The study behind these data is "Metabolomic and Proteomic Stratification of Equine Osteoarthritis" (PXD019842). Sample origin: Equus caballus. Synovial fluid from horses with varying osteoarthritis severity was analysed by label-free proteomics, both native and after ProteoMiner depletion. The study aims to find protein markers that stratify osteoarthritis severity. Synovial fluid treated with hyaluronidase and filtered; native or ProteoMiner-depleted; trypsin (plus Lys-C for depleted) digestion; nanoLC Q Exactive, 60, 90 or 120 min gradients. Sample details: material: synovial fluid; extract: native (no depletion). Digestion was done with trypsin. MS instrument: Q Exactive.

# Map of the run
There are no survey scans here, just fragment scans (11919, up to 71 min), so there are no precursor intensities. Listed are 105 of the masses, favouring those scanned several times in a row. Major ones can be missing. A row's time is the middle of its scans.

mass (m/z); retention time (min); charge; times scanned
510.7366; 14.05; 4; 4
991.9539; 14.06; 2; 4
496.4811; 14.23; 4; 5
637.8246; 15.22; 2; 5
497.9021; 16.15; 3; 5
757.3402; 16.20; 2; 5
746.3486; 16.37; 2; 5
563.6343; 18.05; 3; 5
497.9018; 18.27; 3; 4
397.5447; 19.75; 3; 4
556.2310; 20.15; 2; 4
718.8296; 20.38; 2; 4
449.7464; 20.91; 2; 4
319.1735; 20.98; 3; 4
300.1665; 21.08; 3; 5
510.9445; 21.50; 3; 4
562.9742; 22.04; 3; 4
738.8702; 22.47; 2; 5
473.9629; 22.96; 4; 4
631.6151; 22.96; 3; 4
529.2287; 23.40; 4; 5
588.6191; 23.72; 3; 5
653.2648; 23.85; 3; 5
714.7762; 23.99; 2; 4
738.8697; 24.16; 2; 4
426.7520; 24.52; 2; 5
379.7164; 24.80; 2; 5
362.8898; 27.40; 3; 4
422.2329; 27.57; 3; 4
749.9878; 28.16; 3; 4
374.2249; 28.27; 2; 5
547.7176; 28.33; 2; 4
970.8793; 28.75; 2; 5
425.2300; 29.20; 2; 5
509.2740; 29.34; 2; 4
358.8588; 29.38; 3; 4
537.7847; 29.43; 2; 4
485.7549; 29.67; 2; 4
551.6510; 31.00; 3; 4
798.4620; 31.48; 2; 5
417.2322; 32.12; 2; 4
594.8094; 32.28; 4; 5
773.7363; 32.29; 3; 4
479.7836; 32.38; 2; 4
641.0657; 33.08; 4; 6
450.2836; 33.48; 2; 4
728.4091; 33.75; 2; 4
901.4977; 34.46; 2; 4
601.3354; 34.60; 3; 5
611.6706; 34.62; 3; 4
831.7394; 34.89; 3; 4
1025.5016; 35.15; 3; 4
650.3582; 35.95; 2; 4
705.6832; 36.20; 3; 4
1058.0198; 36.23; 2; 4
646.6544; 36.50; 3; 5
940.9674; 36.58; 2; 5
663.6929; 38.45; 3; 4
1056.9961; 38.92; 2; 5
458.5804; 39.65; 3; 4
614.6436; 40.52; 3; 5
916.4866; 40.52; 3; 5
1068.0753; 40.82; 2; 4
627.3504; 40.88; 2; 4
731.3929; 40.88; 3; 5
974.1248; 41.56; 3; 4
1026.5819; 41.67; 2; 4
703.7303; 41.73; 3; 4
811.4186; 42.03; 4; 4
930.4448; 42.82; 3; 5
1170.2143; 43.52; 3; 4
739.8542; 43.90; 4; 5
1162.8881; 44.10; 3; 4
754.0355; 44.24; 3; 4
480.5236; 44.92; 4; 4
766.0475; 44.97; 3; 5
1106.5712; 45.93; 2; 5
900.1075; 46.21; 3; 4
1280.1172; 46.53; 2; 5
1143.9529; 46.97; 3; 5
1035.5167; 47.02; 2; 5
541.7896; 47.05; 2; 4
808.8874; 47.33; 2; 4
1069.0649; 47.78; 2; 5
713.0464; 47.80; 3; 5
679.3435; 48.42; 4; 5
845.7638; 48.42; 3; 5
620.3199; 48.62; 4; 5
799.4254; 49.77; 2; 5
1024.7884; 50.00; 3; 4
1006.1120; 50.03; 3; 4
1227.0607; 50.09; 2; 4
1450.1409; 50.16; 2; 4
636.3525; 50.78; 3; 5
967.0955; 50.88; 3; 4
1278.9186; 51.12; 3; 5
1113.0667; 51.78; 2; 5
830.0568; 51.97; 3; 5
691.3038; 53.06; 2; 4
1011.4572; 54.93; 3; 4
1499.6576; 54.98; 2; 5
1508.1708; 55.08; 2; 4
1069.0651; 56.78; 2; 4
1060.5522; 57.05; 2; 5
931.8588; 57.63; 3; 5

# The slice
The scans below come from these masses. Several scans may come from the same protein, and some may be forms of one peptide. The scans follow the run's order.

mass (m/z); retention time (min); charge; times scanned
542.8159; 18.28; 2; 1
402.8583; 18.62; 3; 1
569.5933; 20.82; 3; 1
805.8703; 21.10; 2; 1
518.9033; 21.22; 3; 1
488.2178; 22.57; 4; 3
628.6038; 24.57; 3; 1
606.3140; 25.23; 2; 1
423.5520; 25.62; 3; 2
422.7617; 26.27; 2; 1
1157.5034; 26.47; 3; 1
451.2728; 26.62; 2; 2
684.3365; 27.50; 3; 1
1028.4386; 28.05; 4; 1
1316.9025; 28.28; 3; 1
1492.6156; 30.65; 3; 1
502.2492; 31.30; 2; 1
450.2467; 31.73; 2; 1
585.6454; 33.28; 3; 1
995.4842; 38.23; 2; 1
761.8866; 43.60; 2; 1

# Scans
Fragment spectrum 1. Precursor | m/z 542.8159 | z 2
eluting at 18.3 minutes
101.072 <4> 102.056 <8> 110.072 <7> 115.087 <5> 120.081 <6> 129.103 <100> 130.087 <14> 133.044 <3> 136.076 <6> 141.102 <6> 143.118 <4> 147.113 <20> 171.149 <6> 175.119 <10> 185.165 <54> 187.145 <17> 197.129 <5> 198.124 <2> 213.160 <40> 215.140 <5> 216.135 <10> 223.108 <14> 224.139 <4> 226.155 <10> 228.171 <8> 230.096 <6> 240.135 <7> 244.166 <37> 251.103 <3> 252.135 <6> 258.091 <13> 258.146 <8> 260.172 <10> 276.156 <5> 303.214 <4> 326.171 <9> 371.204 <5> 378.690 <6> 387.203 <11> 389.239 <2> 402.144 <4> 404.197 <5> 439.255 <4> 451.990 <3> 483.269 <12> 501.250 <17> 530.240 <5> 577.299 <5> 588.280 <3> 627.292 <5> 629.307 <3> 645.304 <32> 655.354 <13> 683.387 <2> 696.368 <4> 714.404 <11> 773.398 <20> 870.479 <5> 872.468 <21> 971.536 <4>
Interpreted peaks:
129.103: y1-H2O
185.165: a2
213.160: b2
244.166: y2
645.304: y6
872.468: y8
147.113: y1
773.398: y7
501.250: y4
130.087: y1-NH3
258.091: internal PC(+57.02)
387.203: y7++
226.155: y2-H2O
228.171: internal VK
230.096: internal PC(+57.02)-CO
378.690: y7-NH3++
404.197: y3
627.292: y6-H2O
402.144: internal GSPC(+57.02)
971.536: y9
133.044: imm(C(cam))
588.280: y5
Peptide call: IVVKGSPC(+57.02)PK - 99%

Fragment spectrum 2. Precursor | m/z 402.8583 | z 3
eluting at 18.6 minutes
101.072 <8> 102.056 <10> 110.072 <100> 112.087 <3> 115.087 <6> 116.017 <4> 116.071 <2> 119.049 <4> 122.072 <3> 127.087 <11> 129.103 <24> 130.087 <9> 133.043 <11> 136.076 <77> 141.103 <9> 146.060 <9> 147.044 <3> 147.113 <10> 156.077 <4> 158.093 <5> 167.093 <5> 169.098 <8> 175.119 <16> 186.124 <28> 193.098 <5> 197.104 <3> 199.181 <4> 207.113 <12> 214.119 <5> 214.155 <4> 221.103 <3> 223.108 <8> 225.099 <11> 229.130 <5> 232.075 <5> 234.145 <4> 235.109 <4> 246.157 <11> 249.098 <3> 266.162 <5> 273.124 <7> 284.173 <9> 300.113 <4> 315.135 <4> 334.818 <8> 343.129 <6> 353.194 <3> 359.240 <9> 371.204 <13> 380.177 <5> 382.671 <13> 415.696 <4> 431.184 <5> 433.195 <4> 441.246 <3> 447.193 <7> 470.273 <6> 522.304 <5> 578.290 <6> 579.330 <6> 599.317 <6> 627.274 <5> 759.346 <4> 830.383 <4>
Interpreted peaks:
110.072: imm(H)
136.076: imm(Y)
186.124: a2
129.103: y1-H2O
371.204: y3
207.113: internal YA-CO
225.099: internal SH
133.043: imm(C(cam))
102.056: imm(E)
147.113: y1
284.173: y2
130.087: y1-NH3
599.317: y5
470.273: y4
232.075: internal AC(+57.02)
380.177: y6++
266.162: y2-H2O
214.119: b2
759.346: y6
830.383: y7
235.109: internal YA
415.696: y7++
353.194: y3-H2O
197.104: internal SH-CO
Peptide call: NVYAC(+57.02)EVSHK - 99%

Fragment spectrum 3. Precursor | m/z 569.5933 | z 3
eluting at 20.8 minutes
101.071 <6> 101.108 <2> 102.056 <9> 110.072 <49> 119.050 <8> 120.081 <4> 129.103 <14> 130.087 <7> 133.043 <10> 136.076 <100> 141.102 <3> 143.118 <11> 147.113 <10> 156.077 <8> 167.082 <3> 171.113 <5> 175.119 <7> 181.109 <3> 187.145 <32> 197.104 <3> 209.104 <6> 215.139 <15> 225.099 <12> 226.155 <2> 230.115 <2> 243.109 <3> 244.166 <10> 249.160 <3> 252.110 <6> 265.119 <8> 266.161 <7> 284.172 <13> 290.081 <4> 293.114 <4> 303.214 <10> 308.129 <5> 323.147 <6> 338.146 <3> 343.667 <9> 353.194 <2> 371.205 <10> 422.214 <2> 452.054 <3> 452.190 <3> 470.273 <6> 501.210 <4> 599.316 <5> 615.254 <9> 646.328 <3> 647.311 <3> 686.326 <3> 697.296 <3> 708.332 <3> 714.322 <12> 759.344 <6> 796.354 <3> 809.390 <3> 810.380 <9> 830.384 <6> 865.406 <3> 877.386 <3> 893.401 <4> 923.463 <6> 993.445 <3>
Against scan 2, this peptide measures about 500.20 Da heavier. Shared peaks include scan 2's y1, y2, y3, y4, y5, y6 and y7. Shifted by that mass: scan 2's b2 to 714.322 (b6 here).
Interpreted peaks:
136.076: imm(Y)
110.072: imm(H)
129.103: y1-H2O
284.172: y2
714.322: b6
225.099: internal SH
371.205: y3
133.043: imm(C(cam))
147.113: y1
615.254: b5
102.056: imm(E)
265.119: a2
266.161: y2-H2O
130.087: y1-NH3
759.344: y6
470.273: y4
323.147: internal AHN
830.384: y7
209.104: internal AH
252.110: internal HN
599.316: y5
308.129: b5++
290.081: internal C(+57.02)E
501.210: b4
293.114: b2
197.104: internal SH-CO
338.146: internal EAH
686.326: a6
181.109: internal AH-CO
452.190: internal EAHN
993.445: y8
877.386: b7
697.296: b6-NH3
353.194: y3-H2O
422.214: internal AHNV
101.108: imm(K)
Peptide call: YEAHNVYAC(+57.02)EVSHK - 99%

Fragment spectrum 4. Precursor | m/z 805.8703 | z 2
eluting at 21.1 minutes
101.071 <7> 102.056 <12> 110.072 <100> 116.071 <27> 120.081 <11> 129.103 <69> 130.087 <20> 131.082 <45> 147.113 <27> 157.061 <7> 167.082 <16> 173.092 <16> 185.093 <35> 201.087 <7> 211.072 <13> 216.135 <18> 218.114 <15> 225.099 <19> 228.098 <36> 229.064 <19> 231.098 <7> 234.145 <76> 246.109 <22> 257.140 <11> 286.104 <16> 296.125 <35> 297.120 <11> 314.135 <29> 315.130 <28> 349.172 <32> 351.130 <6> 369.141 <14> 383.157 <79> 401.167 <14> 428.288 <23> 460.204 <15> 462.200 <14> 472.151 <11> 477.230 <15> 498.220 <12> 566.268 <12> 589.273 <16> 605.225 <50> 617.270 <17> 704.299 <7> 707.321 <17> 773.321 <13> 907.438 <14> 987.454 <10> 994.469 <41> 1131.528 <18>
Interpreted peaks:
110.072: imm(H)
234.145: y2
129.103: y1-H2O
131.082: a1
994.469: y9
228.098: b2-H2O
349.172: y3
315.130: b3-H2O
147.113: y1
246.109: b2
130.087: y1-NH3
225.099: internal HS
1131.528: y10
216.135: y2-H2O
617.270: b5
707.321: y6
589.273: a5
477.230: y4
460.204: y4-NH3
218.114: a2
462.200: b4-H2O
907.438: y8
773.321: b7-H2O
566.268: y10++
102.056: imm(E)
120.081: imm(F)
987.454: b9-H2O
101.071: imm(Q)
231.098: internal TE
704.299: b6
Peptide call: (+57.02)-TSSFHSSLTEQDSK - 75% or something else - 25%

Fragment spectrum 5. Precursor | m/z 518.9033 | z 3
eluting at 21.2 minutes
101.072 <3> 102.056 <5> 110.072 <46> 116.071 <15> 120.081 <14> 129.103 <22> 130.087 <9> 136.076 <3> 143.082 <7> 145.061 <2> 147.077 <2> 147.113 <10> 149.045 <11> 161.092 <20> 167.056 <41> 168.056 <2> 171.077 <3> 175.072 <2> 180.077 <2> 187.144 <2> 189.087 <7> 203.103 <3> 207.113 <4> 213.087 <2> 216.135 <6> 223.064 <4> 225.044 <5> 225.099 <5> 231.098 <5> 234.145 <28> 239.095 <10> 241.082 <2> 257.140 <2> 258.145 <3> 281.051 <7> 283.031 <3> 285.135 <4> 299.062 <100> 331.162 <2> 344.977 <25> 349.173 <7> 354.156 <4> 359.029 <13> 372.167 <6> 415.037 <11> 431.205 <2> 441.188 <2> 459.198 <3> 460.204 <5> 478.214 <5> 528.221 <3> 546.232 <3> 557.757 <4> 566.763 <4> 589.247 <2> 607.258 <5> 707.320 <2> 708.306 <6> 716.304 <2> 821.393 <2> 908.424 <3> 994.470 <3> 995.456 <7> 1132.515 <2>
Interpreted peaks:
110.072: imm(H)
234.145: y2
129.103: y1-H2O
161.092: a2
120.081: imm(F)
147.113: y1
130.087: y1-NH3
349.173: y3
995.456: y9
189.087: b2
708.306: y6
372.167: internal SFH
216.135: y2-H2O
231.098: y4-NH3++
102.056: imm(E)
460.204: y4-H2O
478.214: y4
607.258: y5
354.156: internal SFH-H2O
566.763: y10++
557.757: y10-H2O++
459.198: internal SSFH
908.424: y8
171.077: b2-H2O
589.247: y5-H2O
716.304: b7-H2O
1132.515: y10
331.162: y3-H2O
821.393: y7
Peptide call: TSSFHSSLTEQ(+0.98)DSK - 99%

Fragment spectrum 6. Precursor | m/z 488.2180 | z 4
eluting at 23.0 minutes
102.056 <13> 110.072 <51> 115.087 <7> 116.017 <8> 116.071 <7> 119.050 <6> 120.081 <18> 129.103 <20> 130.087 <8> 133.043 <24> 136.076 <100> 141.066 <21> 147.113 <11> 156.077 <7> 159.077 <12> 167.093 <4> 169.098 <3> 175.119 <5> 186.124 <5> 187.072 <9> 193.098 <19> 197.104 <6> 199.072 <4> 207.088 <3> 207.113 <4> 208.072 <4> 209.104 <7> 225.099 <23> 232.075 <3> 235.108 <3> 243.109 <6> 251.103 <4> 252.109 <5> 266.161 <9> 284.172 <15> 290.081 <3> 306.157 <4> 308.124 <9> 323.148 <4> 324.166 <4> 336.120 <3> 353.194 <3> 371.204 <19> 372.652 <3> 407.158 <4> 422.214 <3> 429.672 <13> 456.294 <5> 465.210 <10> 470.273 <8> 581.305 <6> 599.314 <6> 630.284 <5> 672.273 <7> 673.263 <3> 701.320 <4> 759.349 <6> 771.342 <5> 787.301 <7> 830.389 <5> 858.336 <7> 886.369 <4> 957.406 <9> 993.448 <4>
Interpreted peaks:
136.076: imm(Y)
110.072: imm(H)
133.043: imm(C(cam))
225.099: internal SH
129.103: y1-H2O
371.204: y3
284.172: y2
102.056: imm(E)
429.672: b7++
147.113: y1
266.161: y2-H2O
957.406: b8
470.273: y4
130.087: y1-NH3
858.336: b7
209.104: internal AH
599.314: y5
197.104: internal SH-CO
581.305: y5-H2O
759.349: y6
252.109: internal HN
830.389: y7
993.448: y8
207.113: internal YA-CO
306.157: internal VSH-H2O
324.166: internal VSH
323.148: internal AHN
407.158: b3
290.081: internal C(+57.02)E
353.194: y3-H2O
372.652: b6++
207.088: internal SH-H2O
232.075: internal AC(+57.02)
422.214: internal AHNV
235.108: internal YA
Peptide call: (+57.02)-ADYEAHNVYAC(+57.02)EVSHK - 30% or ADYEAH(+57.02)NVYAC(+57.02)EVSHK - 30% or ADYE(+57.02)AHNVYAC(+57.02)EVSHK - 5% or something else - 35%

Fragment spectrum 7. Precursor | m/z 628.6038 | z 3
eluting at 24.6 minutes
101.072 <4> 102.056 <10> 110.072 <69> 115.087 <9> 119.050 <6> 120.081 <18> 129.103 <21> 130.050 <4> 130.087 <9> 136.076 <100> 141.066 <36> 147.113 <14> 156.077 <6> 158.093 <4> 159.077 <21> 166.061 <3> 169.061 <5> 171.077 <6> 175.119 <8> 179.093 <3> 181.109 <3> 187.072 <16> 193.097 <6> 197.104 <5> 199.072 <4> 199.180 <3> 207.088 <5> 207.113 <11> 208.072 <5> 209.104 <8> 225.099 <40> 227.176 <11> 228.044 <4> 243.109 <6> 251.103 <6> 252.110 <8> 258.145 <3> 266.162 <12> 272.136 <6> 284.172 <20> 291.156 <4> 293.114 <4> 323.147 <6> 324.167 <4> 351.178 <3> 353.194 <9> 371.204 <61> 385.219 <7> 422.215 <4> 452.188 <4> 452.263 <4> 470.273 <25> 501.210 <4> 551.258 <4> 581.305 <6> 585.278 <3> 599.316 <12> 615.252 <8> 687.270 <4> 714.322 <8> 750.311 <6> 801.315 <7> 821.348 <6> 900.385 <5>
Against scan 3, the neutral mass is about 177.03 Da heavier. Recurring here: scan 3's y1, y2, y3, y4 and y5.
Interpreted peaks:
136.076: imm(Y)
110.072: imm(H)
371.204: y3
225.099: internal SH
470.273: y4
129.103: y1-H2O
159.077: a2
284.172: y2
187.072: b2
147.113: y1
599.316: y5
266.162: y2-H2O
102.056: imm(E)
353.194: y3-H2O
130.087: y1-NH3
252.110: internal HN
209.104: internal AH
801.315: b7
821.348: y7
750.311: y6
323.147: internal AHN
581.305: y5-H2O
197.104: internal SH-CO
169.061: b2-H2O
207.088: internal SH-H2O
900.385: b8
501.210: internal YEAH
687.270: b6
293.114: internal YE
324.167: internal VSH
291.156: y5-H2O++
452.263: y4-H2O
452.188: internal EAHN
422.215: internal AHNV
181.109: internal AH-CO
351.178: internal HNV
Peptide call: ADYEAHNVYAC(+47.98)EVSHK - 90%

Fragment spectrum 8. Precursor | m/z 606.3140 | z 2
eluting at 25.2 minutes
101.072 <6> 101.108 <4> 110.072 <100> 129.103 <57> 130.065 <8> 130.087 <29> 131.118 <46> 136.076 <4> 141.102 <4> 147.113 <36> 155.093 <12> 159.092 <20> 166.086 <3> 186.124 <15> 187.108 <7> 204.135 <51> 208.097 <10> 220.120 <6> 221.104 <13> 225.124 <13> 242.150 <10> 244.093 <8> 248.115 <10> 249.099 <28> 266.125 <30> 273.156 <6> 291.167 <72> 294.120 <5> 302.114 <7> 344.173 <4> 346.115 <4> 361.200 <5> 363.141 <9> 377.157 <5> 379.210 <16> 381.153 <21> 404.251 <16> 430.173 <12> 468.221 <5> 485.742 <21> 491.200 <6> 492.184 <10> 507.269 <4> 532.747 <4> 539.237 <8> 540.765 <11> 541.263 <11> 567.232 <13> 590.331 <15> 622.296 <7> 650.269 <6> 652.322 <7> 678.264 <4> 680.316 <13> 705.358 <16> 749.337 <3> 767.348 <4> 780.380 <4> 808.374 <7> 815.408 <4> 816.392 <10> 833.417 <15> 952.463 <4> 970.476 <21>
Interpreted peaks:
110.072: imm(H)
291.167: y3
129.103: y1-H2O
204.135: y2
147.113: y1
266.125: internal QH
130.087: y1-NH3
485.742: y8++
970.476: y8
381.153: internal HQD
159.092: imm(W)
705.358: y6
404.251: y4
379.210: b3
186.124: y2-H2O
590.331: y5
833.417: y7
567.232: internal HQDW
225.124: b2-NH3
430.173: internal QDW
541.263: y9-NH3++
540.765: y9-H2O++
242.150: b2
816.392: y7-NH3
244.093: internal QD
302.114: internal DW
808.374: b6
622.296: b5
187.108: y2-NH3
101.072: imm(Q)
273.156: y3-H2O
361.200: b3-H2O
815.408: y7-H2O
507.269: b4
780.380: a6
101.108: imm(K)
952.463: y8-H2O
Peptide call: IQHQDWLSGK - 99%

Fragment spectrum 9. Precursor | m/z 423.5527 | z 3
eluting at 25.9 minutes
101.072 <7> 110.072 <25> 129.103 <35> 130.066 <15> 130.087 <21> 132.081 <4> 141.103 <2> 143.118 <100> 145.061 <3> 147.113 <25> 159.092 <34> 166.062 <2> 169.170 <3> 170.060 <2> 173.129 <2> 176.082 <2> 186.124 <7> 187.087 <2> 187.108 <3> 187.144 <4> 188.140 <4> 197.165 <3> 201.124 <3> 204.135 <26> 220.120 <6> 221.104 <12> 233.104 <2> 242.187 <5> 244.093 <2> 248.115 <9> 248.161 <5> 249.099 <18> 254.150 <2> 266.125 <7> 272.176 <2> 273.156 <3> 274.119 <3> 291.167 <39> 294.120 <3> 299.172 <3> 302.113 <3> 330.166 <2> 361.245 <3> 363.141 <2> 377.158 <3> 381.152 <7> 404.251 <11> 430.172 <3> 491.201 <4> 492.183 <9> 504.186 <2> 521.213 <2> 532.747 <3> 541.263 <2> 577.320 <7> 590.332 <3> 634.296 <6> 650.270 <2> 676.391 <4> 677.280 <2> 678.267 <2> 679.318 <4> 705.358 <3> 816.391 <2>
Relative to scan 8, the neutral mass is about 57.02 Da heavier. Recurring here: that scan's y1, y2, y3, y4, y5 and y6. Shifted by that mass: scan 8's b2 to 299.172, b5 to 679.318.
Interpreted peaks:
143.118: a1
291.167: y3
129.103: y1-H2O
159.092: imm(W)
204.135: y2
147.113: y1
110.072: imm(H)
130.087: y1-NH3
404.251: y4
266.125: internal QH
186.124: y2-H2O
381.152: internal HQD
101.072: imm(Q)
679.318: b5
590.332: y5
302.113: internal DW
430.172: internal QDW
187.108: y2-NH3
273.156: y3-H2O
201.124: internal LS
299.172: b2
274.119: internal DW-CO
145.061: internal SG
705.358: y6
541.263: y9-NH3++
244.093: internal QD
816.391: y7-NH3
173.129: internal LS-CO
Peptide call: (+57.02)-IQHQDWLSGK - 70% or something else - 30%

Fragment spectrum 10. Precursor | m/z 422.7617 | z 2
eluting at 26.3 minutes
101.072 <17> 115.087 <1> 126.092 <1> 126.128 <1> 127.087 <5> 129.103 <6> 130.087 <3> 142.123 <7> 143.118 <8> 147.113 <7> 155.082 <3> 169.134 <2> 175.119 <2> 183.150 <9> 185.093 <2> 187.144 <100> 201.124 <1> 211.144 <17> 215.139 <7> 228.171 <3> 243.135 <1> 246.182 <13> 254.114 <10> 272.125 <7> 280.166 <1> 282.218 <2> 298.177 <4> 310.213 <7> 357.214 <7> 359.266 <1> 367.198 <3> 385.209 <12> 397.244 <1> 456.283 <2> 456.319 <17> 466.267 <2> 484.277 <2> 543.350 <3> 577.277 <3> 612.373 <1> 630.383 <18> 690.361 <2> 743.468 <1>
Interpreted peaks:
187.144: a2
630.383: y6
211.144: internal PL
456.319: y4
246.182: y2
385.209: internal LSSP
254.114: internal SSP-H2O
183.150: internal PL-CO
215.139: b2
310.213: internal PLV
147.113: y1
272.125: internal SSP
129.103: y1-H2O
298.177: internal SPL
130.087: y1-NH3
543.350: y5
228.171: y2-H2O
185.093: internal SP
743.468: y7
359.266: y3
280.166: internal SPL-H2O
612.373: y6-H2O
201.124: internal LS
397.244: internal SPLV
Peptide call: TLSSPLVK - 99%

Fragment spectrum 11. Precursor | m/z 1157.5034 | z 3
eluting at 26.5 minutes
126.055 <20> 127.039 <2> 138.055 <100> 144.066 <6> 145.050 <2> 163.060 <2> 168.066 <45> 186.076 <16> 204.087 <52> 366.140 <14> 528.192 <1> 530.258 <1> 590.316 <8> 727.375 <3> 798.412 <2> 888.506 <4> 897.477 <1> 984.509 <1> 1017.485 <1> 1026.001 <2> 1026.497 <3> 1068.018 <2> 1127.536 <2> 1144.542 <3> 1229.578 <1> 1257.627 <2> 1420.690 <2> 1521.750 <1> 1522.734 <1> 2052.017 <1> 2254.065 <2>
Interpreted peaks:
138.055: HexNAc fragment oxonium
204.087: HexNAc oxonium
168.066: HexNAc-2H2O oxonium
186.076: HexNAc-H2O oxonium
366.140: HexHexNAc oxonium
590.316: y6
144.066: HexNAc fragment oxonium
1144.542: y11
1026.497: Y0++ M+1
727.375: y7
798.412: y8
1026.001: Y0++
2254.065: Y1
1257.627: y12
1420.690: y13
1521.750: y14
528.192: Hex2HexNAc oxonium
530.258: b5
984.509: y10
897.477: y9
Peptide call: SSLN(+1419.50)QTYIC(+57.02)SVAHPASSTK - 90%

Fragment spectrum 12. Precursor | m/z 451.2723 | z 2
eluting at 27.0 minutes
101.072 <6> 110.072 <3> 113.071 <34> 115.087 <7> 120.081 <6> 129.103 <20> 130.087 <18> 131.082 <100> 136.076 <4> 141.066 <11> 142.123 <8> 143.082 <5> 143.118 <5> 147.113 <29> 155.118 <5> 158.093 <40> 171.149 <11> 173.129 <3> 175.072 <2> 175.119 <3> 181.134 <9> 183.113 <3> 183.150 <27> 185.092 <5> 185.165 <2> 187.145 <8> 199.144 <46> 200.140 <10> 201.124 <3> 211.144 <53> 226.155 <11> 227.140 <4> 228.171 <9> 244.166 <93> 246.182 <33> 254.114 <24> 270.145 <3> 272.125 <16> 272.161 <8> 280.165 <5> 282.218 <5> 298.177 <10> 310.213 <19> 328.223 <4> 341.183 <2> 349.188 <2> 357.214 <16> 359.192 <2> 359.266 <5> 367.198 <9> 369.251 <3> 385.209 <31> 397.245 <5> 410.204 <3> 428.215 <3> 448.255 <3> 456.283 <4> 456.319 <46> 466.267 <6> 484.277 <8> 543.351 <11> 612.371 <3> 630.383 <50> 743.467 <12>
Relative to scan 10, this peptide measures about 57.02 Da heavier. The peaks in common include scan 10's y1, y2, y3, y4, y5, y6 and y7. Moved by the same mass: that scan's b2 to 272.161.
Interpreted peaks:
131.082: a1
244.166: a2
211.144: internal PL
630.383: y6
456.319: y4
246.182: y2
385.209: internal LSSP
147.113: y1
183.150: internal PL-CO
254.114: internal SSP-H2O
129.103: y1-H2O
310.213: internal PLV
130.087: y1-NH3
272.125: internal SSP
743.467: y7
543.351: y5
298.177: internal SPL
228.171: y2-H2O
272.161: b2
185.092: internal SP
359.266: y3
397.245: internal SPLV
280.165: internal SPL-H2O
428.215: b4-H2O
612.371: y6-H2O
183.113: internal LS-H2O
201.124: internal LS
173.129: internal LS-CO
341.183: b3-H2O
359.192: b3
175.072: internal SS
Peptide call: (+57.02)-TLSSPLVK - 85% or something else - 15%

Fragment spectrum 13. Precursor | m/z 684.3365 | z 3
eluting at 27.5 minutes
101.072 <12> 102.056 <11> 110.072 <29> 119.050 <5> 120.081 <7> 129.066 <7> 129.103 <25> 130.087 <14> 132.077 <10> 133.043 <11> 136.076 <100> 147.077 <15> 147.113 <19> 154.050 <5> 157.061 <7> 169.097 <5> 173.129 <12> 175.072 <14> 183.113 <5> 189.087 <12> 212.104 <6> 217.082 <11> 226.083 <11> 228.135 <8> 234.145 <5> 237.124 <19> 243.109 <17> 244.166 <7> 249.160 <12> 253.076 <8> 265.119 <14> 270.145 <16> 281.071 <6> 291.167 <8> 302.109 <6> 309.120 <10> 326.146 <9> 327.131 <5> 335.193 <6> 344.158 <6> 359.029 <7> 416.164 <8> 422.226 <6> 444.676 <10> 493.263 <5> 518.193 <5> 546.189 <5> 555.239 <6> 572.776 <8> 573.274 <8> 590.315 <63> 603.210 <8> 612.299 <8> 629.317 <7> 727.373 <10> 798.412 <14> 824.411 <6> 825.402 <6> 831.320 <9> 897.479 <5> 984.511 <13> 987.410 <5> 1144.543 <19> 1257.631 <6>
Interpreted peaks:
136.076: imm(Y)
590.315: y6
110.072: imm(H)
129.103: y1-H2O
1144.543: y11
147.113: y1
237.124: internal TY-CO
243.109: internal NQ
270.145: b3-H2O
147.077: a2
175.072: b2
798.412: y8
130.087: y1-NH3
265.119: internal TY
984.511: y10
189.087: internal ST
101.072: imm(Q)
133.043: imm(C(cam))
727.373: y7
326.146: internal NQT-H2O
228.135: internal LN
573.274: y11++ M+1
572.776: y11++
157.061: b2-H2O
629.317: y12++
825.402: y15++
1257.631: y12
335.193: y3
344.158: internal NQT
422.226: y4
493.263: y5
897.479: y9
169.097: internal PA
Peptide call: SSLNQTYIC(+57.02)SVAHPASSTK - 99%

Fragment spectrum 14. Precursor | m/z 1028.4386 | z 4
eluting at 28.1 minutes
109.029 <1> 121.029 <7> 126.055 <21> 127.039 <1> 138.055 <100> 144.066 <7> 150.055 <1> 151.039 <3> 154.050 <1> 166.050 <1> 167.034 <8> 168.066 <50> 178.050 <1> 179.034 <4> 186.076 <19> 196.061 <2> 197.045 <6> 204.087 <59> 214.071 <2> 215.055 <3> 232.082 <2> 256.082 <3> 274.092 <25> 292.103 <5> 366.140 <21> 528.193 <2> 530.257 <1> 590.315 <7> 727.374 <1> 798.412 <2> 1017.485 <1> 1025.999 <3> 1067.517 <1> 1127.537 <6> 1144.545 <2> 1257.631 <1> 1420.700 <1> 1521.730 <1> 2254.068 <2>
Interpreted peaks:
138.055: HexNAc fragment oxonium
204.087: HexNAc oxonium
168.066: HexNAc-2H2O oxonium
274.092: NeuAc-H2O oxonium
366.140: HexHexNAc oxonium
186.076: HexNAc-H2O oxonium
590.315: y6
144.066: HexNAc fragment oxonium
292.103: NeuAc oxonium
1025.999: Y0++
1144.545: y11
2254.068: Y1
798.412: y8
528.193: Hex2HexNAc oxonium
1257.631: y12
727.374: y7
1420.700: y13
530.257: b5
1521.730: y14
Peptide call: SSLNQTYIC(+57.02)SVAHPASSTK with an N-glycan of about 2060 Da, composition not settled - 90%

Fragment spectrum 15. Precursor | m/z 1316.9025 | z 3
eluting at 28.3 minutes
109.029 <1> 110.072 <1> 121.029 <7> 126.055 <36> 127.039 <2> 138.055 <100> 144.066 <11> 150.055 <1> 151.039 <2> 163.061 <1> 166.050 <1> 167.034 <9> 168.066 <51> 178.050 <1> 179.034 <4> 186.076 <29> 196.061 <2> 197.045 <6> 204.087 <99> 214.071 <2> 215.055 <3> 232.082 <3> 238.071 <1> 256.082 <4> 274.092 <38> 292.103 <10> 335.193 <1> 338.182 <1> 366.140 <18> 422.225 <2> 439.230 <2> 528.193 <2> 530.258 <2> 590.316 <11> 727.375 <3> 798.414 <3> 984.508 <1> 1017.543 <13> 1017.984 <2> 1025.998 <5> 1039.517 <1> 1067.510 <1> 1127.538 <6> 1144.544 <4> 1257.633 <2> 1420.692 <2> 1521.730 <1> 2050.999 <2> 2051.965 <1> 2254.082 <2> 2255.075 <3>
Interpreted peaks:
138.055: HexNAc fragment oxonium
204.087: HexNAc oxonium
168.066: HexNAc-2H2O oxonium
274.092: NeuAc-H2O oxonium
186.076: HexNAc-H2O oxonium
366.140: HexHexNAc oxonium
144.066: HexNAc fragment oxonium
590.316: y6
292.103: NeuAc oxonium
1127.538: Y1++
1025.998: Y0++
1144.544: y11
2255.075: Y1 M+1
727.375: y7
798.414: y8
528.193: Hex2HexNAc oxonium
2254.082: Y1
530.258: b5
1257.633: y12
1420.692: y13
2050.999: Y0
422.225: y4
984.508: y10
110.072: imm(H)
1521.730: y14
335.193: y3
Peptide call: SSLNQTYIC(+57.02)SVAHPASSTK carrying about 1898 Da of N-glycan of unsettled composition - 90%

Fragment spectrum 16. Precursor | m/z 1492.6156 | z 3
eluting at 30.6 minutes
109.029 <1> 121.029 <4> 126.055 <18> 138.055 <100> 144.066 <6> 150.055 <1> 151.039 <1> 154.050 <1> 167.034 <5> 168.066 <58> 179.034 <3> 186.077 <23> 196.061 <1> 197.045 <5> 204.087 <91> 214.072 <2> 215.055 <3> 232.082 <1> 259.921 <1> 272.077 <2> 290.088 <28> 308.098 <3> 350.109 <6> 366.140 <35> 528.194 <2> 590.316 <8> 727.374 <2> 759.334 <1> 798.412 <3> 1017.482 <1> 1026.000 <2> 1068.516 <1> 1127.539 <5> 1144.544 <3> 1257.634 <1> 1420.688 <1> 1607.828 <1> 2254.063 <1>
Interpreted peaks:
138.055: HexNAc fragment oxonium
204.087: HexNAc oxonium
168.066: HexNAc-2H2O oxonium
366.140: HexHexNAc oxonium
186.077: HexNAc-H2O oxonium
590.316: y6
144.066: HexNAc fragment oxonium
1127.539: Y1++
1144.544: y11
798.412: y8
1026.000: Y0++
727.374: y7
528.194: Hex2HexNAc oxonium
2254.063: Y1
1257.634: y12
1420.688: y13
Peptide call: SSLNQTYIC(+57.02)SVAHPASSTK plus an N-glycan near 2425 Da; its composition is open - 90%

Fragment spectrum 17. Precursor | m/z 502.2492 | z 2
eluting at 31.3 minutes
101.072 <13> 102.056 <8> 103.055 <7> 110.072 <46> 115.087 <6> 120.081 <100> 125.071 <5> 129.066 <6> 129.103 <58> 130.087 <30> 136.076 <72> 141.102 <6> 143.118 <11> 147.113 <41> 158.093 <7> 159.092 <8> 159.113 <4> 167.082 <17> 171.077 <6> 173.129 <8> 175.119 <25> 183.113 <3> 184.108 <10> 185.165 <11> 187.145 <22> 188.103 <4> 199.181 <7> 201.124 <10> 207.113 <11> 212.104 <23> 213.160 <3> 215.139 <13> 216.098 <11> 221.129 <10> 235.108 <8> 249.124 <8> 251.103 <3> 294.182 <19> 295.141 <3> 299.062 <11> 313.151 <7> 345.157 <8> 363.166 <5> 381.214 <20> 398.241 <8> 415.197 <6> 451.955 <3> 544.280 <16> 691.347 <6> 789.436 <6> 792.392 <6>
Interpreted peaks:
120.081: imm(F)
136.076: imm(Y)
129.103: y1-H2O
147.113: y1
130.087: y1-NH3
212.104: b2
381.214: y3
294.182: y2
544.280: y4
216.098: internal NT
207.113: internal SF-CO
221.129: internal TF-CO
184.108: a2
249.124: internal TF
235.108: internal SF
345.157: internal NTF-H2O
313.151: b3
691.347: y5
792.392: y6
363.166: internal NTF
188.103: internal NT-CO
251.103: internal YS
295.141: b3-H2O
Peptide call: PNTFYSFK - 99%

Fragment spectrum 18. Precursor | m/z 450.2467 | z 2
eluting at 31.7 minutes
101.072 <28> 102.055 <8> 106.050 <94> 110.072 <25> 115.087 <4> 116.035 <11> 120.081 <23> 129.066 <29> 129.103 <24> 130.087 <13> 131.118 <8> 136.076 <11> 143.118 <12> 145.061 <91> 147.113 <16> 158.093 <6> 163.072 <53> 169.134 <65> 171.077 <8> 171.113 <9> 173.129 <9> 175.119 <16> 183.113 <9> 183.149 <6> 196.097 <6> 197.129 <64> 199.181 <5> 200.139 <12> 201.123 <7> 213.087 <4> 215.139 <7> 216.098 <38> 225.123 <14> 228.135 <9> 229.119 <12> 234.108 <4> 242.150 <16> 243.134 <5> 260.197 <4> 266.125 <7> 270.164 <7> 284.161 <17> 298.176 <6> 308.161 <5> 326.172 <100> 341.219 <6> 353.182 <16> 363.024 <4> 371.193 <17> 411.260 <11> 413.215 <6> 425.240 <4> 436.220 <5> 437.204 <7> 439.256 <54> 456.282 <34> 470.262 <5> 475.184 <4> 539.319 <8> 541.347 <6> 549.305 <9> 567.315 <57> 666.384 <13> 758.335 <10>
Interpreted peaks:
326.172: b3
106.050: y1
145.061: y2-H2O
169.134: a2
197.129: b2
567.315: b5
439.256: b4
163.072: y2
216.098: y3-H2O
129.066: internal AG
101.072: imm(Q)
371.193: internal ELQ
242.150: internal LQ
353.182: internal ELQ-H2O
225.123: internal EL-H2O
666.384: b6
229.119: internal VE
143.118: internal VA-CO
200.139: internal QV-CO
411.260: a4
549.305: b5-H2O
171.113: internal VA
228.135: internal QV
102.055: imm(E)
539.319: a5
201.123: internal VE-CO
215.139: internal EL-CO
341.219: internal LQV
298.176: a3
243.134: internal EL
470.262: internal VELQ
308.161: b3-H2O
234.108: y3
Peptide call: PVELQVAGS - 99%

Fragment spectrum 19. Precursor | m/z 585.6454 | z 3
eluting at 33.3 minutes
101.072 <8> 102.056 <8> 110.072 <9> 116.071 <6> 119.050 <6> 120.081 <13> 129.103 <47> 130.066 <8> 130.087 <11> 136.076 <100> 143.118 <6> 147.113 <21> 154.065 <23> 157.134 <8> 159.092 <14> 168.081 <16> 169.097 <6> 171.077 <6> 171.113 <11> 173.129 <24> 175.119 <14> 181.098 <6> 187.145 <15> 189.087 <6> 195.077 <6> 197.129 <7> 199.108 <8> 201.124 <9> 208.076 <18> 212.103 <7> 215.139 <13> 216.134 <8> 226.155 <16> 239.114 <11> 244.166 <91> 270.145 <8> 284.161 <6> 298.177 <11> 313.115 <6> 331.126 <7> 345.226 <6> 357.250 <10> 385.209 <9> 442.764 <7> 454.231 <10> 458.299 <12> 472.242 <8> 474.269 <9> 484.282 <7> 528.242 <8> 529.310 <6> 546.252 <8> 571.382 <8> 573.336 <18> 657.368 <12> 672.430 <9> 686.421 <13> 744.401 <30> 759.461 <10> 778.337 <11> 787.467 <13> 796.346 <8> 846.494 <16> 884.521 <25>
Interpreted peaks:
136.076: imm(Y)
244.166: y2
129.103: y1-H2O
147.113: y1
226.155: y2-H2O
846.494: y8
458.299: y4
778.337: b7-H2O
130.087: y1-NH3
357.250: y3
759.461: y7
672.430: y6
216.134: b2
528.242: b5-H2O
796.346: b7
199.108: b2-NH3
571.382: y5
546.252: b5
331.126: internal DNT
313.115: internal DNT-H2O
Peptide call: SKDNTYSLSSTLTLPK - 99%

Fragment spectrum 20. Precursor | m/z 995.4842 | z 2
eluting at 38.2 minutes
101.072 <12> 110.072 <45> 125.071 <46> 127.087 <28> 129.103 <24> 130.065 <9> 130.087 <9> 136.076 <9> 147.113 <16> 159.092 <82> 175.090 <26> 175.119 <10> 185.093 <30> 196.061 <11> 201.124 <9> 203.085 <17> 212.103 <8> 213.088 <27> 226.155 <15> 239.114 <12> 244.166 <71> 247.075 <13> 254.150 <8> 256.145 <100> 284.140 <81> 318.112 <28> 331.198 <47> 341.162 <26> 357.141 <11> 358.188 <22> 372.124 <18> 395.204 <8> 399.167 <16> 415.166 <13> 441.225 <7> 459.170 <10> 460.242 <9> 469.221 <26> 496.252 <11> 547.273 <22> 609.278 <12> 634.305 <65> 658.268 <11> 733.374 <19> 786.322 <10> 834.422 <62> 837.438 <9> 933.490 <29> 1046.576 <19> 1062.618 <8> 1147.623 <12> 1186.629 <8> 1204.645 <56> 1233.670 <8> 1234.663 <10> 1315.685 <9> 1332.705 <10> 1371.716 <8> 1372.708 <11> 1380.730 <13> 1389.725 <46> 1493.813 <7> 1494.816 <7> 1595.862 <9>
Interpreted peaks:
159.092: imm(W)
244.166: y2
634.305: y6
834.422: y8
1204.645: y12
331.198: y3
1389.725: y14
110.072: imm(H)
185.093: internal SP
933.490: y9
129.103: y1-H2O
547.273: y5
733.374: y7
1046.576: y10
147.113: y1
226.155: y2-H2O
1147.623: y11
101.072: imm(Q)
1372.708: y14-NH3
658.268: b5
1332.705: y13
130.087: y1-NH3
460.242: y4
136.076: imm(Y)
201.124: internal VT
1315.685: y13-NH3
1371.716: y14-H2O
1186.629: y12-H2O
Peptide call: HNYWGQGTLVTVSSESPK - 90%

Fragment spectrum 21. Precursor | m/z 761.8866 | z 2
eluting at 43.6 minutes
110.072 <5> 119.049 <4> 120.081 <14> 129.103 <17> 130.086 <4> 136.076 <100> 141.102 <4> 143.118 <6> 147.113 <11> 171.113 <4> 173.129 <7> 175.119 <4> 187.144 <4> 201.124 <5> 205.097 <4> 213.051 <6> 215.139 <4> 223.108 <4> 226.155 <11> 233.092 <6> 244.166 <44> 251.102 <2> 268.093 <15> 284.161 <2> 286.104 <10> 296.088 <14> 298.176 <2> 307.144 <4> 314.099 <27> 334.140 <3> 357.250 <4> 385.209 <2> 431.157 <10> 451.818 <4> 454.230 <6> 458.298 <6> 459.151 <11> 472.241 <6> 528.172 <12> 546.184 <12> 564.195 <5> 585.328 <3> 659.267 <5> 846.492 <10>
Relative to scan 19, this peptide measures about 232.16 Da lighter. The peaks in common include scan 19's y1, y2, y3, y4 and y8. Shifted by that mass: scan 19's b5 to 314.099 (b3 here), b7 to 564.195 (b5 here).
Interpreted peaks:
136.076: imm(Y)
244.166: y2
314.099: b3
129.103: y1-H2O
296.088: b3-H2O
546.184: b5-H2O
147.113: y1
226.155: y2-H2O
459.151: b4-H2O
846.492: y8
286.104: a3
173.129: internal SL-CO
233.092: internal YS-H2O
458.298: y4
213.051: b2
201.124: internal SL
659.267: b6-H2O
564.195: b5
215.139: internal TL
130.086: y1-NH3
357.250: y3
187.144: internal TL-CO
223.108: internal YS-CO
251.102: internal YS
Peptide call: DN(-17.03)TYSLSSTLTLPK - 75% or something else - 25%

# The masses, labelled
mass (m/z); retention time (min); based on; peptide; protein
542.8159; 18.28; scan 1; IVVKGSPC(+57.02)PK; IGHM
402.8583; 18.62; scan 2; NVYAC(+57.02)EVSHK; Ig-like domain-containing protein (A0A3Q2LJM7)
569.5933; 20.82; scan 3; YEAHNVYAC(+57.02)EVSHK; Ig-like domain-containing protein (A0A3Q2LJM7)
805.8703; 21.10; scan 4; (+57.02)-TSSFHSSLTEQDSK (uncertain); Ig-like domain-containing protein (A0A3Q2LJM7), if the peptide is right
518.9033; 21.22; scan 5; TSSFHSSLTEQ(+0.98)DSK; Ig-like domain-containing protein (A0A3Q2LJM7)
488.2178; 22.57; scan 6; (+57.02)-ADYEAHNVYAC(+57.02)EVSHK (only a guess); Ig-like domain-containing protein (A0A3Q2LJM7), if the peptide is right
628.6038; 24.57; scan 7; ADYEAHNVYAC(+47.98)EVSHK; Ig-like domain-containing protein (A0A3Q2LJM7)
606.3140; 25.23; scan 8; IQHQDWLSGK; IGHM
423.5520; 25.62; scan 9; (+57.02)-IQHQDWLSGK (uncertain); IGHM, if the peptide is right
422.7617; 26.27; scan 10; TLSSPLVK; Ig-like domain-containing protein (A0A3Q2LJM7)
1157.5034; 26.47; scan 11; SSLN(+1419.50)QTYIC(+57.02)SVAHPASSTK; IGHM
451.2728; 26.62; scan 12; (+57.02)-TLSSPLVK; Ig-like domain-containing protein (A0A3Q2LJM7)
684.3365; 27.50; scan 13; SSLNQTYIC(+57.02)SVAHPASSTK; IGHM
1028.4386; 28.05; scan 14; SSLNQTYIC(+57.02)SVAHPASSTK plus an N-glycan near 2060 Da; its composition is open; IGHM
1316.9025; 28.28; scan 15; SSLNQTYIC(+57.02)SVAHPASSTK, glycosylated (about 1898 Da of glycan, composition uncertain); IGHM
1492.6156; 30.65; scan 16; SSLNQTYIC(+57.02)SVAHPASSTK with an N-glycan of about 2425 Da, composition not settled; IGHM
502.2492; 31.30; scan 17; PNTFYSFK; KNG1
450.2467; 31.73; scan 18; PVELQVAGS; A1BG
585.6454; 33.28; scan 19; SKDNTYSLSSTLTLPK; Ig-like domain-containing protein (A0A3Q2LJM7)
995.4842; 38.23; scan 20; HNYWGQGTLVTVSSESPK; IGHM
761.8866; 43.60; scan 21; DN(-17.03)TYSLSSTLTLPK (uncertain); Ig-like domain-containing protein (A0A3Q2LJM7), if the peptide is right

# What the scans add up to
- Scans 1, 8, 11, 13, 14, 15, 16 and 20: 4 peptides of Immunoglobulin heavy constant mu (IGHM, H9GZQ9). These scans cover residues 117-134, 203-221, 226-235 and 315-324 of its 525 residues. Scan 9 may belong here too.
- Scans 2, 3, 5, 7, 10, 12 and 19: 6 peptides of Ig-like domain-containing protein (A0A3Q2LJM7). These scans cover residues 86-137 of its 144 residues. Scans 4, 6 and 21 may belong here too.